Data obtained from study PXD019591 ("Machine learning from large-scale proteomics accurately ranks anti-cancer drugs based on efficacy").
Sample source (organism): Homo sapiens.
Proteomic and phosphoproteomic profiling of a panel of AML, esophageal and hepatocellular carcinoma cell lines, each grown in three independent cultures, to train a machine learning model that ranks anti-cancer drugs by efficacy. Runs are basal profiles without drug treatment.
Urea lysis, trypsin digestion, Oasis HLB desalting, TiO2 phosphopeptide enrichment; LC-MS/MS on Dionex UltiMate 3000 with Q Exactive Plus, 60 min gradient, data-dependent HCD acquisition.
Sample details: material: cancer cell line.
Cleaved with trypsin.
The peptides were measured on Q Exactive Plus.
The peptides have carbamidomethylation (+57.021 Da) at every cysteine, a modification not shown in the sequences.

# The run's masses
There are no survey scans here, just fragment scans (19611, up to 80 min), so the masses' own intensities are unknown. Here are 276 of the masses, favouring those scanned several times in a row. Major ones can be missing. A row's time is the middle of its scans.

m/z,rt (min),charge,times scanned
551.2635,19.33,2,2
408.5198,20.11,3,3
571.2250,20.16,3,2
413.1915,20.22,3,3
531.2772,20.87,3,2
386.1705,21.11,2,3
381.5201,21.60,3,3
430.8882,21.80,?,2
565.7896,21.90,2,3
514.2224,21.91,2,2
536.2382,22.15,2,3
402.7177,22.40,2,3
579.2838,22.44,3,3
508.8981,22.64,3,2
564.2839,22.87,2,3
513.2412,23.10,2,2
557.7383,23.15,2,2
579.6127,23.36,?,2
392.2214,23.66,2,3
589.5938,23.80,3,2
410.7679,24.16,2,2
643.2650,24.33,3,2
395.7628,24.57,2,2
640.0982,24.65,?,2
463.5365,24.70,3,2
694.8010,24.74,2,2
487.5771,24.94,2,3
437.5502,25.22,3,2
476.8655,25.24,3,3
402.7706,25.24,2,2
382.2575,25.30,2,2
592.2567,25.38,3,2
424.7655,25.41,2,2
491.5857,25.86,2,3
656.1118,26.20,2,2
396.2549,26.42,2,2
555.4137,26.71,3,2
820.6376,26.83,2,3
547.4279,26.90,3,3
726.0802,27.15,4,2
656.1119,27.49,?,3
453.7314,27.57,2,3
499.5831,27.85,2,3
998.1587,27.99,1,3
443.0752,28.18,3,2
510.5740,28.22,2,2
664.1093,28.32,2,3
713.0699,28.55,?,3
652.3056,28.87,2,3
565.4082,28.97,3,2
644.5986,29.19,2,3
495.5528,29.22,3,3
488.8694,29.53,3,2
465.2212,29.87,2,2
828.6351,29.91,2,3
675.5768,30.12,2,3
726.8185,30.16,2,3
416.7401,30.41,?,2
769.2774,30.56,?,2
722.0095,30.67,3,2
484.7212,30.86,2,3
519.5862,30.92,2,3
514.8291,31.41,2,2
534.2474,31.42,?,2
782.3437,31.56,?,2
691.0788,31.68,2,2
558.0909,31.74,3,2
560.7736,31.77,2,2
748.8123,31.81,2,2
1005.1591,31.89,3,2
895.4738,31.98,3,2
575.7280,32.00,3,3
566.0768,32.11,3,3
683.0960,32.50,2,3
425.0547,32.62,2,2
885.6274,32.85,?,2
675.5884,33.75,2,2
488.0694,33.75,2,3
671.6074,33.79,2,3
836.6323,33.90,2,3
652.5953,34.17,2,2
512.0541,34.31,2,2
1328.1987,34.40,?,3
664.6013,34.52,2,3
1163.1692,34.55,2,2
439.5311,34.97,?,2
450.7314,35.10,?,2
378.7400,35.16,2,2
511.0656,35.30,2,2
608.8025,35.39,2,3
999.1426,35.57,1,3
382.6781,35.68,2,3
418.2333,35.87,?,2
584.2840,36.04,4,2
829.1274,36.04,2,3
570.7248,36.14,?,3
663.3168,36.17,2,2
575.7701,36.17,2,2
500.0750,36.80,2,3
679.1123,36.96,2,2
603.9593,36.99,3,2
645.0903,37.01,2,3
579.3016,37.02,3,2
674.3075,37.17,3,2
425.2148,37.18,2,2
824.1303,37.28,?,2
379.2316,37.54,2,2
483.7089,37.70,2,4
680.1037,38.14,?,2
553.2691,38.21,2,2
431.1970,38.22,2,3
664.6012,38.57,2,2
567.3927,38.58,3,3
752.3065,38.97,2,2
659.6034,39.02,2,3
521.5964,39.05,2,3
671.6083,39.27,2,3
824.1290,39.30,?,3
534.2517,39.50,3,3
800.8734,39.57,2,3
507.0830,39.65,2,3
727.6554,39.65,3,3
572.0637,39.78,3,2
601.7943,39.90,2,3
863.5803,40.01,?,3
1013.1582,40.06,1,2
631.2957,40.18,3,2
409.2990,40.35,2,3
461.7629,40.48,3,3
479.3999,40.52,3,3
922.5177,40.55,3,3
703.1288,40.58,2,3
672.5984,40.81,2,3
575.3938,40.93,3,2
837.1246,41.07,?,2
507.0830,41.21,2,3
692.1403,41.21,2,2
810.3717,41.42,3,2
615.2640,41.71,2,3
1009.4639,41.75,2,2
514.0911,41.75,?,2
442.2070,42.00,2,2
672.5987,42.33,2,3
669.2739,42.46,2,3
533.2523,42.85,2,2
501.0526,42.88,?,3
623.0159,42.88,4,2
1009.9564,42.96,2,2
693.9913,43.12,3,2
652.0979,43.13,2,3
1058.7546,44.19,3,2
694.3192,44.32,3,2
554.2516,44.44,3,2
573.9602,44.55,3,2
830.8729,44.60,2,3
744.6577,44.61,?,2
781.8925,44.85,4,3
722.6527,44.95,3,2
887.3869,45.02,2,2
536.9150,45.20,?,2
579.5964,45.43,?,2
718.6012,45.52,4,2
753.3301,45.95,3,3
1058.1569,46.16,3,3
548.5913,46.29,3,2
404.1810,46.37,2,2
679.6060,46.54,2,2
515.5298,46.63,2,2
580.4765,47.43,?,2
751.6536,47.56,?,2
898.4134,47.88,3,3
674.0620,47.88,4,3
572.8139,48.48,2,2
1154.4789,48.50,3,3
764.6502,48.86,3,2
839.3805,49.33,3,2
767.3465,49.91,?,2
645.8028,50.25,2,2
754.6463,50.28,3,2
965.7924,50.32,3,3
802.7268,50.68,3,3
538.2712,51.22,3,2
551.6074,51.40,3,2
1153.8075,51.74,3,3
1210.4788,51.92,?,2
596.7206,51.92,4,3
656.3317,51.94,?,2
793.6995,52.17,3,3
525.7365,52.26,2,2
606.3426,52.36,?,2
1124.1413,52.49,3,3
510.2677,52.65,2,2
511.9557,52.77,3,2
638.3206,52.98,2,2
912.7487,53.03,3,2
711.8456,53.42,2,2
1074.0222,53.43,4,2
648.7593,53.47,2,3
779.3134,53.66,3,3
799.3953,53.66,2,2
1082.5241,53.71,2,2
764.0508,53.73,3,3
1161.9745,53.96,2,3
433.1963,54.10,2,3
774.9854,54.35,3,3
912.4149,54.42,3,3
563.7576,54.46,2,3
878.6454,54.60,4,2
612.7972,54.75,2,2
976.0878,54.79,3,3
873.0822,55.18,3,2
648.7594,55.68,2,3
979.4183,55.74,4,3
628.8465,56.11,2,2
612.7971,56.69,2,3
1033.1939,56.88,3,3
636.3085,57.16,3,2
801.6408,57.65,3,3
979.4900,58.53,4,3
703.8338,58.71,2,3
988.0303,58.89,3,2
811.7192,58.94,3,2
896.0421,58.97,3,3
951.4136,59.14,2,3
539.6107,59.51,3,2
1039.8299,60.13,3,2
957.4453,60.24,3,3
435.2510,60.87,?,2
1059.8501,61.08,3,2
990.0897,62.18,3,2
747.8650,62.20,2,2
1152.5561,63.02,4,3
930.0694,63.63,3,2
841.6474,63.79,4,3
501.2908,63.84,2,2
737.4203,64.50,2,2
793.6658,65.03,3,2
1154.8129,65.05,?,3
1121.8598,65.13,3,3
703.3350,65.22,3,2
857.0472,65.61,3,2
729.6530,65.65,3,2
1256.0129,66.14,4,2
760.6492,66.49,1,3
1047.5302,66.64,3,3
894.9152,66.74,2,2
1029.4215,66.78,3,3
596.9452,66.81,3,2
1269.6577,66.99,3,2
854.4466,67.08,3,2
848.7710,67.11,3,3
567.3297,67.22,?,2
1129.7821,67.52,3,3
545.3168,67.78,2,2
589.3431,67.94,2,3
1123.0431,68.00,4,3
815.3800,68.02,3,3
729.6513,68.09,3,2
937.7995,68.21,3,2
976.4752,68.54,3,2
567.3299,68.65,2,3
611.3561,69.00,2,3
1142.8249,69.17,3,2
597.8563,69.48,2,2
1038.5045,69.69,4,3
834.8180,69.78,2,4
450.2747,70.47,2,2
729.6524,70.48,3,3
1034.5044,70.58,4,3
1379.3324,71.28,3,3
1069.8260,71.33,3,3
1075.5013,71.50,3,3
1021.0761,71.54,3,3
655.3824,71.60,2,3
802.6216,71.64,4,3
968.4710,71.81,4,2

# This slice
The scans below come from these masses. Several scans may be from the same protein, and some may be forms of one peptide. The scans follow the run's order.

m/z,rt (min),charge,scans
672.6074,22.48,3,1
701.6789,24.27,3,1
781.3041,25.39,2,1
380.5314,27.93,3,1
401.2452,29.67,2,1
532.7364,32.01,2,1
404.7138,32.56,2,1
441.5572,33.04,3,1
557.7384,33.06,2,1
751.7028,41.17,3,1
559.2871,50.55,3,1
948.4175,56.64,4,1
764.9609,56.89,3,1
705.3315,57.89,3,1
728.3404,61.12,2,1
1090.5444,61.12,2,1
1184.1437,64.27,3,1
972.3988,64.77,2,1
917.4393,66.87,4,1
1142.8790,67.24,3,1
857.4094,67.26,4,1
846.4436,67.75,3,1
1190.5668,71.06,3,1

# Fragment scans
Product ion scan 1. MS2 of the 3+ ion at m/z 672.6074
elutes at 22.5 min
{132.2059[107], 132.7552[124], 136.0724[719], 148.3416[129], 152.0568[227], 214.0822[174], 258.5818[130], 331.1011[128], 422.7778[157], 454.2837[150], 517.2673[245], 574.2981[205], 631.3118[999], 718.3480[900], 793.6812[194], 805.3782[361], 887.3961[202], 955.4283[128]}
Peak annotations: 214.0822 b3-H2O | 517.2673 y5 | 574.2981 y6 | 631.3118 y7 | 718.3480 y8 | 805.3782 y9 | 887.3961 y19-H3PO4^2
Assignment: GSSGS[Phospho]PAHAESYSSGGGGQQK 0.55 or GSS[Phospho]GSPAHAESYSSGGGGQQK 0.15 or GSSGSPAHAES[Phospho]YSSGGGGQQK 0.15
The peaks do not settle the modification site.
From: Fos-related antigen 2 (FOSL2, P15408)

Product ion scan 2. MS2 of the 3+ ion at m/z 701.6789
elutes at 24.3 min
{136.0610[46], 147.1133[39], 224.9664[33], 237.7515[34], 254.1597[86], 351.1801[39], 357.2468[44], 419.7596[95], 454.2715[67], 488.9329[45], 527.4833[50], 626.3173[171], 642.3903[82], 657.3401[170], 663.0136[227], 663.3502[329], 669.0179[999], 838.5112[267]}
Peak annotations: 147.1133 y1 | 254.1597 b2 | 351.1801 b3-NH3 | 357.2468 y3 | 419.7596 y7^2 | 454.2715 y8-H3PO4^2 | 642.3903 y5 | 669.0179 prec-H3PO4^3 | 838.5112 y7
Assignment: RPNKQEESES[Phospho]PVERPLK 0.85
From: SRSF protein kinase 1 (SRPK1, Q96SB4)

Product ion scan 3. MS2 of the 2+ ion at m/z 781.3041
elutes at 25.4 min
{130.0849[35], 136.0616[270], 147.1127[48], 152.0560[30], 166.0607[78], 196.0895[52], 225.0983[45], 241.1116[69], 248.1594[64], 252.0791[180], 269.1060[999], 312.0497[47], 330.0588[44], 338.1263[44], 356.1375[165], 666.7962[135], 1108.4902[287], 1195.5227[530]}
Peak annotations: 130.0849 y1-NH3 | 147.1127 y1 | 225.0983 internal-HS | 241.1116 a2 | 248.1594 y2 | 269.1060 b2 | 338.1263 b3-H2O | 356.1375 b3 | 666.7962 y13-H3PO4^2 | 1108.4902 y11-H3PO4 | 1195.5227 y12-H3PO4
Assignment: MHSTGTGSS[Phospho]CDLTK 0.30 or MHSTGTGS[Phospho]SCDLTK 0.30 or MHSTGT[Phospho]GSSCDLTK 0.15 or MHST[Phospho]GTGSSCDLTK 0.10
The peaks do not settle the modification site.
From: Rho GTPase-activating protein 31 (ARHGAP31, Q2M1Z3)

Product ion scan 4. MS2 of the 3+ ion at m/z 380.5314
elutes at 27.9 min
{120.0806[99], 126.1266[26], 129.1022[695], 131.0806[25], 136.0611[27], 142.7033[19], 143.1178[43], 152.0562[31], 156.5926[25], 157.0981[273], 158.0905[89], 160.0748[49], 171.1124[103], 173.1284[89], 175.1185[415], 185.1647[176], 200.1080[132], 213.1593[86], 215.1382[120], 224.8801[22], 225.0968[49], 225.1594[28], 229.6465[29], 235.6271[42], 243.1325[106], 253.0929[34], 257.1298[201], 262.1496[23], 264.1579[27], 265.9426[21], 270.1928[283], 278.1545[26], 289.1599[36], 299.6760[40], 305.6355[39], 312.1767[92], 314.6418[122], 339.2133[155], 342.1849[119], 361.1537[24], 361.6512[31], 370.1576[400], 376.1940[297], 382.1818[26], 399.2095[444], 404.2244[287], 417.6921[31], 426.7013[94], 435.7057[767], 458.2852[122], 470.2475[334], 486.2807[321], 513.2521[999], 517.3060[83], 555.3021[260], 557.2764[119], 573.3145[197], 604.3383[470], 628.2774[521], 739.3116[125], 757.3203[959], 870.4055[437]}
Peak annotations: 129.1022 internal-GV-CO | 143.1178 a2 | 157.0981 internal-GV | 158.0905 y1-NH3 | 171.1124 b2 | 175.1185 y1 | 185.1647 internal-VI-CO | 213.1593 internal-VI | 215.1382 internal-IE-CO | 225.0968 internal-HS | 243.1325 internal-IE | 253.0929 internal-DH | 257.1298 y4^2 | 289.1599 y2 | 305.6355 y5-H2O^2 | 314.6418 y5^2 | 370.1576 y6-H2O^2 | 376.1940 y3 | 426.7013 y7-H2O^2 | 435.7057 y7^2 | 513.2521 y4 | 628.2774 y5 | 739.3116 y6-H2O | 757.3203 y6 | 870.4055 y7
Assignment: LGVIEDHSNR 0.99
From: Endoplasmin (HSP90B1, P14625) (or a close relative)

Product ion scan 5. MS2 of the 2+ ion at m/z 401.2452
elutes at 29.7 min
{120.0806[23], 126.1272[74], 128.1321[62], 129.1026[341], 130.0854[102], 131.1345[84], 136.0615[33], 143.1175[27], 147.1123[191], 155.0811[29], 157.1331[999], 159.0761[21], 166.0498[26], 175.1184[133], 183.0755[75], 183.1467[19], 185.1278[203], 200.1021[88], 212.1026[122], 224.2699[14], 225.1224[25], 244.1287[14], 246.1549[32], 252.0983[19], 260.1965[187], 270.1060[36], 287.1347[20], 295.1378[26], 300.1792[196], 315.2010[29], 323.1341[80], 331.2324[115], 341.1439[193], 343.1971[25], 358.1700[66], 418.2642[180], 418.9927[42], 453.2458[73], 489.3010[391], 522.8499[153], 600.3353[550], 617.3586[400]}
Peak annotations: 129.1026 y1-H2O | 130.0854 y1-NH3 | 147.1123 y1 | 157.1331 a2 | 159.0761 internal-AS | 185.1278 b2 | 200.1021 internal-QA | 260.1965 y2 | 287.1347 internal-QAS | 300.1792 y6-H2O^2 | 331.2324 y3 | 343.1971 internal-ASAL | 358.1700 internal-QASA | 418.2642 y4 | 453.2458 b5-H2O | 489.3010 y5 | 600.3353 y6-NH3 | 617.3586 y6
Assignment: ALQASALK 0.95
From: Fructose-bisphosphate aldolase A (ALDOA, P04075)

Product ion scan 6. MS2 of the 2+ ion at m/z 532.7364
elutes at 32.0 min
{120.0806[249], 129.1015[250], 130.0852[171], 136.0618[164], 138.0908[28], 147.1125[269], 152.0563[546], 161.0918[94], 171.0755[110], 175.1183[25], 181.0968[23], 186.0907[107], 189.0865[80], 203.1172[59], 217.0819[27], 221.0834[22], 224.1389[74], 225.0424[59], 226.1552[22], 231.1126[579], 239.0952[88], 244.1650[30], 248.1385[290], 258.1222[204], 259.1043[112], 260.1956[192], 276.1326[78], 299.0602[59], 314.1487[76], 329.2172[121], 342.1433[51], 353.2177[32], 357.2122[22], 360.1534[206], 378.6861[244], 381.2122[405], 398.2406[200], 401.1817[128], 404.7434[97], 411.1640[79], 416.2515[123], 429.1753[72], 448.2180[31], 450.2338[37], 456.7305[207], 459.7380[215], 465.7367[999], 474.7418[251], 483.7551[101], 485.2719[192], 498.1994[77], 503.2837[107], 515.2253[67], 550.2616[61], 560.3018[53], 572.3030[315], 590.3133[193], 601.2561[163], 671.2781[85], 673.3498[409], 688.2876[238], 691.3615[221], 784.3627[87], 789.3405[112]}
Peak annotations: 120.0806 Imm-F | 129.1015 y1-H2O | 130.0852 y1-NH3 | 147.1125 y1 | 248.1385 a2 | 258.1222 b2-H2O | 259.1043 b2-NH3 | 260.1956 y2 | 276.1326 b2 | 329.2172 y3-H3PO4 | 360.1534 b3-NH3 | 416.2515 y4-H3PO4 | 503.2837 y5-H3PO4 | 590.3133 y6-H3PO4 | 601.2561 y5 | 688.2876 y6 | 691.3615 y7-H3PO4 | 789.3405 y7
Assignment: QFTSSSS[Phospho]IK 0.80 or QFTSSS[Phospho]SIK 0.15
The peaks do not settle the modification site.
From: Keratin, type I cytoskeletal 17 (KRT17, Q04695) (or a close relative), a common contaminant

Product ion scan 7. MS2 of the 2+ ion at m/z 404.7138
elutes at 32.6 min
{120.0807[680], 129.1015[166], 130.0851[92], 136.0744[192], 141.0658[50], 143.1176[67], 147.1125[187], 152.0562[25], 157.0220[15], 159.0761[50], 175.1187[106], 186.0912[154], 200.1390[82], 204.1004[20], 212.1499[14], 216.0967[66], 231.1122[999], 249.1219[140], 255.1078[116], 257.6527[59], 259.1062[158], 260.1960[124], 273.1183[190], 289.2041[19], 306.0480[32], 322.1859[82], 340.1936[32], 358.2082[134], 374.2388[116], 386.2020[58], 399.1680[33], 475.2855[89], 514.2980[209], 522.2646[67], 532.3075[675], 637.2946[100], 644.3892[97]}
Peak annotations: 120.0807 Imm-F | 129.1015 y1-H2O | 130.0851 y1-NH3 | 141.0658 internal-GT-H2O | 147.1125 y1 | 159.0761 internal-GT | 216.0967 internal-TN | 249.1219 a2 | 255.1078 internal-GTN-H2O | 257.6527 y5-H2O^2 | 259.1062 b2-H2O | 260.1960 y2 | 273.1183 internal-GTN | 340.1936 y6^2 | 374.2388 y3 | 386.2020 internal-GTNI | 475.2855 y4 | 514.2980 y5-H2O | 532.3075 y5
Assignment: EFGTNIK 0.98
From: Endoplasmin (HSP90B1, P14625) (or a close relative)

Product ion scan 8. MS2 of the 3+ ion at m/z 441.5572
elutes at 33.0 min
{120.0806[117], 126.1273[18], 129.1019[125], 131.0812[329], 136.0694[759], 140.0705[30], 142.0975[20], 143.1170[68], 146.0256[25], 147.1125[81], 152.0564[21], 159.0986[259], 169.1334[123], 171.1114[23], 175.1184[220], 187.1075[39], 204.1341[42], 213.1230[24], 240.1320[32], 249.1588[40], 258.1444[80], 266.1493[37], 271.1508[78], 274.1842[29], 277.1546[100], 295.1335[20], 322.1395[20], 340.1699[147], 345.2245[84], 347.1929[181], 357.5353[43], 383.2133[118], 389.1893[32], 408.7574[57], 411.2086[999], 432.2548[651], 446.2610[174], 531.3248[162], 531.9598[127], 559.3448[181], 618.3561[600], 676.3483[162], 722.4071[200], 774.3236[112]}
Peak annotations: 143.1170 internal-AV-CO | 171.1114 internal-AV | 175.1184 y1 | 187.1075 internal-VS | 240.1320 internal-VSA-H2O | 258.1444 internal-VSA | 271.1508 b2 | 274.1842 y2 | 340.1699 b3-H3PO4 | 345.2245 y3 | 411.2086 b4-H3PO4 | 432.2548 y4 | 531.3248 y5 | 618.3561 y6 | 774.3236 b7-H2O
Assignment: RNS[Phospho]APVSVSAVR 0.99
From: Rho GTPase-activating protein 31 (ARHGAP31, Q2M1Z3)

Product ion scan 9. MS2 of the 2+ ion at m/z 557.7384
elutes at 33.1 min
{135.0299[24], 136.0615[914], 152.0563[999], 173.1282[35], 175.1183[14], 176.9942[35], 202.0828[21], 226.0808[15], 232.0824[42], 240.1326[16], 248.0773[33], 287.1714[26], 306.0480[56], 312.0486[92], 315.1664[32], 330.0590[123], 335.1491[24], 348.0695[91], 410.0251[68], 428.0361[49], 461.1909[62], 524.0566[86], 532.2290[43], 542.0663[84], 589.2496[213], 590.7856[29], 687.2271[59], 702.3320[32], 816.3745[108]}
Peak annotations: 173.1282 a2 | 175.1183 y1 | 240.1326 b3-H2O | 287.1714 a4 | 315.1664 b4 | 335.1491 y2 | 461.1909 y4-H3PO4 | 532.2290 y5-H3PO4 | 589.2496 y6-H3PO4 | 687.2271 y6 | 702.3320 y7-H3PO4 | 816.3745 y9-H3PO4
Assignment: LSGGLGAGS[Phospho]CR 0.99
From: Keratin, type I cytoskeletal 17 (KRT17, Q04695) (or a close relative), a common contaminant

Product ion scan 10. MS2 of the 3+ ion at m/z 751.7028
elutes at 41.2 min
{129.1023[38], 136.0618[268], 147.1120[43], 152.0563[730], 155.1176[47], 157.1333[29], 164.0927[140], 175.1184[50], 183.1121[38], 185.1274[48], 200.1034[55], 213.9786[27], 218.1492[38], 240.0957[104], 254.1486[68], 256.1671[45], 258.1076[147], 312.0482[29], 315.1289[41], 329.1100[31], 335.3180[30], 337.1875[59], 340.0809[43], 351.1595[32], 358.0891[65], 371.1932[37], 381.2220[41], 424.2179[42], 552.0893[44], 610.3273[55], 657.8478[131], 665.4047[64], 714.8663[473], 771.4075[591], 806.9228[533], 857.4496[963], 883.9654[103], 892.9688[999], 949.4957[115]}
Peak annotations: 157.1333 internal-IA-CO | 175.1184 y1 | 185.1274 internal-IA | 200.1034 internal-AQ | 258.1076 b3-H3PO4 | 371.1932 b4-H3PO4 | 657.8478 y14^2 | 714.8663 y15^2 | 771.4075 y16^2 | 806.9228 y17^2 | 857.4496 y18^2 | 883.9654 y19-H2O^2 | 892.9688 y19^2
Assignment: TS[Phospho]SIATALNTSGAGGSRPAQAVR 0.40 or TSS[Phospho]IATALNTSGAGGSRPAQAVR 0.30 or T[Phospho]SSIATALNTSGAGGSRPAQAVR 0.20
The peaks do not settle the modification site.
From: Misshapen-like kinase 1 (MINK1, Q8N4C8)

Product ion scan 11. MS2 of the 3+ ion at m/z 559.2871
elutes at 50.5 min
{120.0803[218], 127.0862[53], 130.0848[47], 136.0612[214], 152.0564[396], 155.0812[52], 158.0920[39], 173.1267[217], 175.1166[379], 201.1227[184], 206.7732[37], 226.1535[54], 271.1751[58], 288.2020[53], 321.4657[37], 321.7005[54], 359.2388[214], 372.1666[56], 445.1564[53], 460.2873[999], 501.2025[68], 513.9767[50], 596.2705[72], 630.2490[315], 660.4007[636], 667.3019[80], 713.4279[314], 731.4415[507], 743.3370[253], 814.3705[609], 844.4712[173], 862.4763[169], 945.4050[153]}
Peak annotations: 120.0803 Imm-F | 158.0920 y1-NH3 | 173.1267 internal-TV-CO | 175.1166 y1 | 201.1227 internal-TV | 271.1751 y2-NH3 | 288.2020 y2 | 321.7005 y6-H2O^2 | 359.2388 y3 | 372.1666 b3 | 460.2873 y4 | 501.2025 b4 | 630.2490 b5 | 660.4007 y6 | 713.4279 y7-H2O | 731.4415 y7 | 743.3370 b6 | 814.3705 b7 | 844.4712 y8-H2O | 862.4763 y8 | 945.4050 b8
Assignment: FSHEEIAMATVTALR 0.99
From: Fructose-bisphosphate aldolase A (ALDOA, P04075)

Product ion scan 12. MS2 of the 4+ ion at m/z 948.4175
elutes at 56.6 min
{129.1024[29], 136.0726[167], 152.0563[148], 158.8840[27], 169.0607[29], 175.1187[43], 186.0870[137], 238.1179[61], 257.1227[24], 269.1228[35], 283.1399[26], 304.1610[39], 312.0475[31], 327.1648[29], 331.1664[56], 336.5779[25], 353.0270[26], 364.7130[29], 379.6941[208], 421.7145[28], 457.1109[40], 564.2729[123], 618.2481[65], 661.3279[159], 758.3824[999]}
Peak annotations: 169.0607 b2-NH3 | 175.1187 y1 | 186.0870 b2 | 257.1227 internal-AGQ | 269.1228 internal-PGN | 283.1399 b3 | 304.1610 y2 | 327.1648 internal-PSAA | 331.1664 y5^2 | 379.6941 y6^2 | 564.2729 y4 | 618.2481 internal-PGNAYD | 661.3279 y5 | 758.3824 y6
Assignment: GQPGNAYDGAGQPSAAYLSM[Oxidation]SQGAVANANST[Phospho]PPPYER 0.15 or GQPGNAYDGAGQPSAAYLSM[Oxidation]SQGAVANANS[Phospho]TPPPYER 0.10 or GQPGNAYDGAGQPS[Phospho]AAYLSM[Oxidation]SQGAVANANSTPPPYER 0.05 or GQPGNAYDGAGQPSAAYLS[Phospho]M[Oxidation]SQGAVANANSTPPPYER 0.05
The peaks do not settle the modification site.
From: RNA-binding protein 14 (RBM14, Q96PK6), if the peptide is right

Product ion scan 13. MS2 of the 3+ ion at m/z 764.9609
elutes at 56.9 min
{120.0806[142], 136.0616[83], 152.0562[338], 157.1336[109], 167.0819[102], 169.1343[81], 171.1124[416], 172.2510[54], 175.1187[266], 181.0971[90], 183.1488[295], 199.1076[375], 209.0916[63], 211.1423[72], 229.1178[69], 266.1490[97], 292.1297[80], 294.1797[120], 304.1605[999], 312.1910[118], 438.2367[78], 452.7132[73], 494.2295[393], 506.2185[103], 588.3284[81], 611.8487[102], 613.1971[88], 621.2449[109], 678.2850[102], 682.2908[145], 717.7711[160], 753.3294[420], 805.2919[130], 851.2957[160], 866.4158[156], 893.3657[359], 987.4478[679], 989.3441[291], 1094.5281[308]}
Peak annotations: 120.0806 Imm-F | 171.1124 a2 | 175.1187 y1 | 181.0971 b2-H2O | 183.1488 internal-PL-CO | 199.1076 b2 | 211.1423 internal-PL | 294.1797 b3-H2O | 304.1605 y2 | 312.1910 b3 | 506.2185 y4 | 621.2449 y5 | 805.2919 y7-H3PO4
Assignment: TPLSFTNPLHS[Phospho]DDS[Phospho]DSDER 0.80 or TPLSFT[Phospho]NPLHSDDS[Phospho]DSDER 0.05
The peaks do not settle the modification site.
From: Tyrosine-protein phosphatase non-receptor type 12 (PTPN12, Q05209)

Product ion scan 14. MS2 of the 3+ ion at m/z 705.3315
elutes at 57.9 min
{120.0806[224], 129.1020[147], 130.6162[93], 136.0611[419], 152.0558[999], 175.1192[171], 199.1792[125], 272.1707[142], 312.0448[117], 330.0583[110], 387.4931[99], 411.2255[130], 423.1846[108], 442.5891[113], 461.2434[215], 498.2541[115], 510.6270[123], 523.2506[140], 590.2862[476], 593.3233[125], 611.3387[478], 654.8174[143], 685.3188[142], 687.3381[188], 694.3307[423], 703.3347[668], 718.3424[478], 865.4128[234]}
Peak annotations: 120.0806 Imm-F | 175.1192 y1 | 199.1792 a2 | 411.2255 b4-H3PO4 | 461.2434 y4 | 498.2541 b5-H3PO4 | 590.2862 y5 | 611.3387 b6-H3PO4 | 654.8174 y12^2 | 694.3307 y13-H2O^2 | 703.3347 y13^2 | 718.3424 y6 | 865.4128 y7
Assignment: LLS[Phospho]DSLPPSTGTFQEAQSR 0.60 or LLSDS[Phospho]LPPSTGTFQEAQSR 0.25 or LLSDSLPPS[Phospho]TGTFQEAQSR 0.05
The peaks do not settle the modification site.
From: Talin-1 (TLN1, Q9Y490)

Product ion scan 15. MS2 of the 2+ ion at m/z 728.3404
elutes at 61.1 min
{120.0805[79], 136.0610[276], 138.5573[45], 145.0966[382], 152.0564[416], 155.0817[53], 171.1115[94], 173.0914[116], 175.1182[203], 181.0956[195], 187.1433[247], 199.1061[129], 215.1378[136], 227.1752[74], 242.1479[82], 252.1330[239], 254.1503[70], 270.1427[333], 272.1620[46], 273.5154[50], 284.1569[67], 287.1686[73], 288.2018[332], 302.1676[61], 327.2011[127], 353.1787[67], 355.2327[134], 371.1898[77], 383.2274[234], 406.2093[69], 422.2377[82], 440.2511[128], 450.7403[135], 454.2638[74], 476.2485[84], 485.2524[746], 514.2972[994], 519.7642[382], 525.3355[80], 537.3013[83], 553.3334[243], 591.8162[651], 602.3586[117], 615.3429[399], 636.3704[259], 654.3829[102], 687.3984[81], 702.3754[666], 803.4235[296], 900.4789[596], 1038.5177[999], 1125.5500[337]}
Peak annotations: 171.1115 internal-PT-CO | 175.1182 y1 | 181.0956 internal-PT-H2O | 187.1433 a2 | 199.1061 internal-PT | 215.1378 b2 | 284.1569 b3-H2O | 288.2018 y2 | 302.1676 b3 | 371.1898 b4-H2O | 450.7403 y8^2 | 485.2524 y9-H3PO4^2 | 514.2972 y4 | 615.3429 y5 | 702.3754 y6 | 803.4235 y7 | 900.4789 y8
Assignment: TLSSS[Phospho]PTSTPELR 0.80 or TLSS[Phospho]SPTSTPELR 0.10 or TLS[Phospho]SSPTSTPELR 0.05
The peaks do not settle the modification site.
From: Multiple PDZ domain protein (MPDZ, O75970)

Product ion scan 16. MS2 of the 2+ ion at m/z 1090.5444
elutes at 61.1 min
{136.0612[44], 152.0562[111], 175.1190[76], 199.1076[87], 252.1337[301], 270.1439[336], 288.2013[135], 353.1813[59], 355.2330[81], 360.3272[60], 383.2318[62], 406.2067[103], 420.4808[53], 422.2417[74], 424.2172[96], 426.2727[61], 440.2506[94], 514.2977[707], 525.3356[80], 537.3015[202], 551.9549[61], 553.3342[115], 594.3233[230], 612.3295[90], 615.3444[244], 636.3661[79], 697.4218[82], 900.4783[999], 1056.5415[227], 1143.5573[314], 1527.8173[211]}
Peak annotations: 175.1190 y1 | 199.1076 internal-PT | 252.1337 b3-H2O | 270.1439 b3 | 288.2013 y2 | 353.1813 b4-H2O | 355.2330 internal-ALGI | 424.2172 b5-H2O | 440.2506 internal-PTALG | 514.2977 y4 | 537.3015 b6-H2O | 553.3342 internal-PTALGI | 594.3233 b7-H2O | 612.3295 b7 | 615.3444 y5 | 900.4783 y8 | 1056.5415 y10-H3PO4 | 1143.5573 y11-H3PO4 | 1527.8173 y15-H3PO4
Assignment: TAPTALGITLSSS[Phospho]PTSTPELR 0.85 or TAPTALGITLSS[Phospho]SPTSTPELR 0.10
The peaks do not settle the modification site.
From: Multiple PDZ domain protein (MPDZ, O75970)

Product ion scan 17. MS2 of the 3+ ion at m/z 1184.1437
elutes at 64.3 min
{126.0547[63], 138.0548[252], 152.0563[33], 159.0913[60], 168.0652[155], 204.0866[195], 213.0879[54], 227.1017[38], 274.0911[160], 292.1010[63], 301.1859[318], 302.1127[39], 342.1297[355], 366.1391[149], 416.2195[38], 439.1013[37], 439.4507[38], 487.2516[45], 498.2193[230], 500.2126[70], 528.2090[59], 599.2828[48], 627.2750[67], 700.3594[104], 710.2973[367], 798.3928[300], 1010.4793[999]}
Peak annotations: 159.0913 Imm-W | 213.0879 internal-DP | 227.1017 internal-EP | 301.1859 y3 | 302.1127 internal-DW | 342.1297 internal-PED | 416.2195 y4 | 487.2516 y5 | 498.2193 internal-PVDAD | 528.2090 internal-PEDW | 627.2750 internal-PEDWV | 798.3928 y8 | 1010.4793 y10
Assignment: TDPAS[Phospho]LETGQDSEDDSGEPEDWVPDPVDADPGK 0.15 or TDPASLETGQDS[Phospho]EDDSGEPEDWVPDPVDADPGK 0.10 or TDPASLETGQDSEDDS[Phospho]GEPEDWVPDPVDADPGK 0.10 or TDPASLET[Phospho]GQDSEDDSGEPEDWVPDPVDADPGK 0.10
The peaks do not settle the modification site.
From: Anaphase-promoting complex subunit 2 (ANAPC2, Q9UJX6), if the peptide is right

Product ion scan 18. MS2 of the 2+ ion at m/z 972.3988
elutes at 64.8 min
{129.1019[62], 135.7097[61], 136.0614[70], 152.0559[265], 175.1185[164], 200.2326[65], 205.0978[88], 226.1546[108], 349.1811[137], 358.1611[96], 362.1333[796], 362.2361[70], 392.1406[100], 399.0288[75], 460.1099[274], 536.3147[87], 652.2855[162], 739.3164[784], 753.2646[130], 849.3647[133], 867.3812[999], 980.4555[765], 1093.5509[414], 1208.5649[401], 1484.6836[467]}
Peak annotations: 175.1185 y1 | 349.1811 y3 | 358.1611 internal-EDL | 362.1333 b3-H3PO4 | 392.1406 internal-FED | 460.1099 b3 | 652.2855 y6 | 739.3164 y7 | 753.2646 b6-H3PO4 | 849.3647 y8-H2O | 867.3812 y8 | 980.4555 y9 | 1093.5509 y10 | 1208.5649 y11 | 1484.6836 y13
Assignment: S[Phospho]YEFEDLLQSSSESSR 0.99
From: DENN domain-containing protein 2A (DENND2A, Q9ULE3)

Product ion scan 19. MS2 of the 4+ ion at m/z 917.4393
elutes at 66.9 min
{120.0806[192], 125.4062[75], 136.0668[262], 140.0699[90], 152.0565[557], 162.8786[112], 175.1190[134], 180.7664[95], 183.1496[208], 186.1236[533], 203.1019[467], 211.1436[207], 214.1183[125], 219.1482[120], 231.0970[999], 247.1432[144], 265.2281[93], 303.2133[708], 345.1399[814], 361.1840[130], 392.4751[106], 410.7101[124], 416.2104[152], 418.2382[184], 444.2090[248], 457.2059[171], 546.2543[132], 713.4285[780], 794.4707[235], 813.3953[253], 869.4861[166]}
Peak annotations: 120.0806 Imm-F | 175.1190 y1 | 183.1496 internal-PL-CO | 186.1236 internal-NV-CO | 203.1019 a2 | 211.1436 internal-PL | 214.1183 internal-NV | 219.1482 internal-VF-CO | 231.0970 b2 | 247.1432 internal-VF | 303.2133 y2 | 345.1399 b3 | 361.1840 internal-NVF | 416.2104 a4 | 418.2382 y3 | 444.2090 b4 | 713.4285 y6 | 813.3953 y15-H3PO4^2 | 869.4861 y8-H3PO4
Assignment: TENVFVDEPLIHATTYIPLMDNADSS[Phospho]PVVDKR 0.75 or TENVFVDEPLIHATTYIPLMDNADS[Phospho]SPVVDKR 0.15
The peaks do not settle the modification site.
From: Kinectin (KTN1, Q86UP2)

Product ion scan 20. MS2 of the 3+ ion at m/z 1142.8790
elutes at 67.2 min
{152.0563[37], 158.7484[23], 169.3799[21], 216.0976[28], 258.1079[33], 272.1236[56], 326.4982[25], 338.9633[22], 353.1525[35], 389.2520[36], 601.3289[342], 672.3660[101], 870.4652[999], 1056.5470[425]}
Peak annotations: 216.0976 internal-NT | 258.1079 internal-QE | 272.1236 internal-EAA | 353.1525 b3 | 389.2520 y3 | 601.3289 y5 | 672.3660 y6 | 870.4652 y8 | 1056.5470 y9
Assignment: HNTPSLLEAALTQEAST[Phospho]PDSQVWPTAPDITR 0.20 or HNTPS[Phospho]LLEAALTQEASTPDSQVWPTAPDITR 0.15 or HNTPSLLEAALTQEASTPDS[Phospho]QVWPTAPDITR 0.10 or HNTPSLLEAALTQEAS[Phospho]TPDSQVWPTAPDITR 0.10
The peaks do not settle the modification site.
From: Enhancer of mRNA-decapping protein 4 (EDC4, Q6P2E9), if the peptide is right

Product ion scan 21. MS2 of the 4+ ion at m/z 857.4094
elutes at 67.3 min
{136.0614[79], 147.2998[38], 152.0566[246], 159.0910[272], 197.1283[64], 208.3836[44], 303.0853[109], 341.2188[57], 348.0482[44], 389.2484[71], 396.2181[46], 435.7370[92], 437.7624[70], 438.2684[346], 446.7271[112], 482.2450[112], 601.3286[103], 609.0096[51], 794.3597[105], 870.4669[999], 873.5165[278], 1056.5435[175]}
Peak annotations: 159.0910 Imm-W | 389.2484 y3 | 435.7370 y8^2 | 446.7271 b8^2 | 482.2450 b9^2 | 601.3286 y5 | 870.4669 y8 | 1056.5435 y9
Assignment: HNTPSLLEAALTQEAST[Phospho]PDSQVWPTAPDITR 0.20 or HNTPSLLEAALTQEAS[Phospho]TPDSQVWPTAPDITR 0.10 or HNTPSLLEAALTQEASTPDS[Phospho]QVWPTAPDITR 0.10 or HNT[Phospho]PSLLEAALTQEASTPDSQVWPTAPDITR 0.10
The peaks do not settle the modification site.
From: Enhancer of mRNA-decapping protein 4 (EDC4, Q6P2E9), if the peptide is right

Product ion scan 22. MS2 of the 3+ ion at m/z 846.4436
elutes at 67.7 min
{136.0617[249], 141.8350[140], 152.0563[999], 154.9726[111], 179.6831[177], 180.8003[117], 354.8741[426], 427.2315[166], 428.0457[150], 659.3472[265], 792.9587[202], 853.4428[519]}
Peak annotations: 427.2315 y8^2 | 659.3472 y6 | 853.4428 y8
Assignment: NLPPLPSLPPPPLPSS[Phospho]PPPSSVNR 0.35 or NLPPLPS[Phospho]LPPPPLPSSPPPSSVNR 0.15 or NLPPLPSLPPPPLPS[Phospho]SPPPSSVNR 0.10
The peaks do not settle the modification site.
From: DENN domain-containing protein 2A (DENND2A, Q9ULE3), if the peptide is right

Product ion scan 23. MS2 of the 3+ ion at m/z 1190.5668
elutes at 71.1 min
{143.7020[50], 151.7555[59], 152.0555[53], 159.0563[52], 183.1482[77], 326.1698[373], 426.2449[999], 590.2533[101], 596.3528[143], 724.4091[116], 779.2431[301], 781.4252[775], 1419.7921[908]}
Peak annotations: 326.1698 internal-PDL | 426.2449 y4 | 596.3528 y6 | 724.4091 y8 | 779.2431 internal-PCS[Phospho]PQE | 781.4252 y9 | 1419.7921 y15
Assignment: GESVASTASSVPCS[Phospho]PQEPDLAPLDLSLGGAGIPGPR 0.25 or GESVAS[Phospho]TASSVPCSPQEPDLAPLDLSLGGAGIPGPR 0.10 or GESVASTASS[Phospho]VPCSPQEPDLAPLDLSLGGAGIPGPR 0.10 or GES[Phospho]VASTASSVPCSPQEPDLAPLDLSLGGAGIPGPR 0.05
The peaks do not settle the modification site.
From: Coiled-coil domain-containing protein 9B (CCDC9B, Q6ZUT6), if the peptide is right

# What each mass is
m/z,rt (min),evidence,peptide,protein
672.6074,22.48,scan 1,GSSGS[Phospho]PAHAESYSSGGGGQQK (site uncertain),FOSL2
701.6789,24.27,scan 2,RPNKQEESES[Phospho]PVERPLK,SRPK1
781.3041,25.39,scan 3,MHSTGTGSS[Phospho]CDLTK (site uncertain),ARHGAP31
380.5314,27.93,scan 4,LGVIEDHSNR,HSP90B1 (or a close relative)
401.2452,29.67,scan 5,ALQASALK,ALDOA
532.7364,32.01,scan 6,QFTSSSS[Phospho]IK (site uncertain),"KRT17 (or a close relative), a contaminant"
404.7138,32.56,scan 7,EFGTNIK,HSP90B1 (or a close relative)
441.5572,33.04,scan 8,RNS[Phospho]APVSVSAVR,ARHGAP31
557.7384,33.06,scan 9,LSGGLGAGS[Phospho]CR,"KRT17 (or a close relative), a contaminant"
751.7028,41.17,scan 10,TS[Phospho]SIATALNTSGAGGSRPAQAVR (site uncertain),MINK1
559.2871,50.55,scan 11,FSHEEIAMATVTALR,ALDOA
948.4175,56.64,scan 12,GQPGNAYDGAGQPSAAYLSM[Oxidation]SQGAVANANST[Phospho]PPPYER (only a guess),"RBM14, if the peptide is right"
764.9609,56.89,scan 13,TPLSFTNPLHS[Phospho]DDS[Phospho]DSDER (site uncertain),PTPN12
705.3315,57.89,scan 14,LLS[Phospho]DSLPPSTGTFQEAQSR (site uncertain),TLN1
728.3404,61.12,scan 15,TLSSS[Phospho]PTSTPELR (site uncertain),MPDZ
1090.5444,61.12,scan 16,TAPTALGITLSSS[Phospho]PTSTPELR (site uncertain),MPDZ
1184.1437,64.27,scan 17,TDPAS[Phospho]LETGQDSEDDSGEPEDWVPDPVDADPGK (only a guess),"ANAPC2, if the peptide is right"
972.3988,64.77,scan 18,S[Phospho]YEFEDLLQSSSESSR,DENND2A
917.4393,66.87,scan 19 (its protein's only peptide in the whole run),TENVFVDEPLIHATTYIPLMDNADSS[Phospho]PVVDKR (site uncertain),KTN1 (rests on one peptide)
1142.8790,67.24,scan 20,HNTPSLLEAALTQEAST[Phospho]PDSQVWPTAPDITR (only a guess),"EDC4, if the peptide is right"
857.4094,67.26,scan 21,HNTPSLLEAALTQEAST[Phospho]PDSQVWPTAPDITR (only a guess),"EDC4, if the peptide is right"
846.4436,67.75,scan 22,NLPPLPSLPPPPLPSS[Phospho]PPPSSVNR (only a guess),"DENND2A, if the peptide is right"
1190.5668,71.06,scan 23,GESVASTASSVPCS[Phospho]PQEPDLAPLDLSLGGAGIPGPR (only a guess),"CCDC9B, if the peptide is right"

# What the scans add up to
- Scans 3 and 8: 2 peptides of Rho GTPase-activating protein 31 (ARHGAP31, Q2M1Z3). These scans cover residues 380-393 and 1176-1187 of its 1444 residues.
- Scans 4 and 7: 2 peptides of Endoplasmin (HSP90B1, P14625). These scans cover residues 487-503 of its 803 residues. Each could also come from a close relative.
- Scans 5 and 11: 2 peptides of Fructose-bisphosphate aldolase A (ALDOA, P04075). These scans cover residues 244-258 and 305-312 of its 364 residues.
- Scans 6 and 9: 2 peptides of Keratin, type I cytoskeletal 17 (KRT17, Q04695), a common contaminant. These scans cover residues 7-15 and 31-41 of its 432 residues.
- Scans 15 and 16: 2 peptides of Multiple PDZ domain protein (MPDZ, O75970). These scans cover residues 342-362 of its 2070 residues.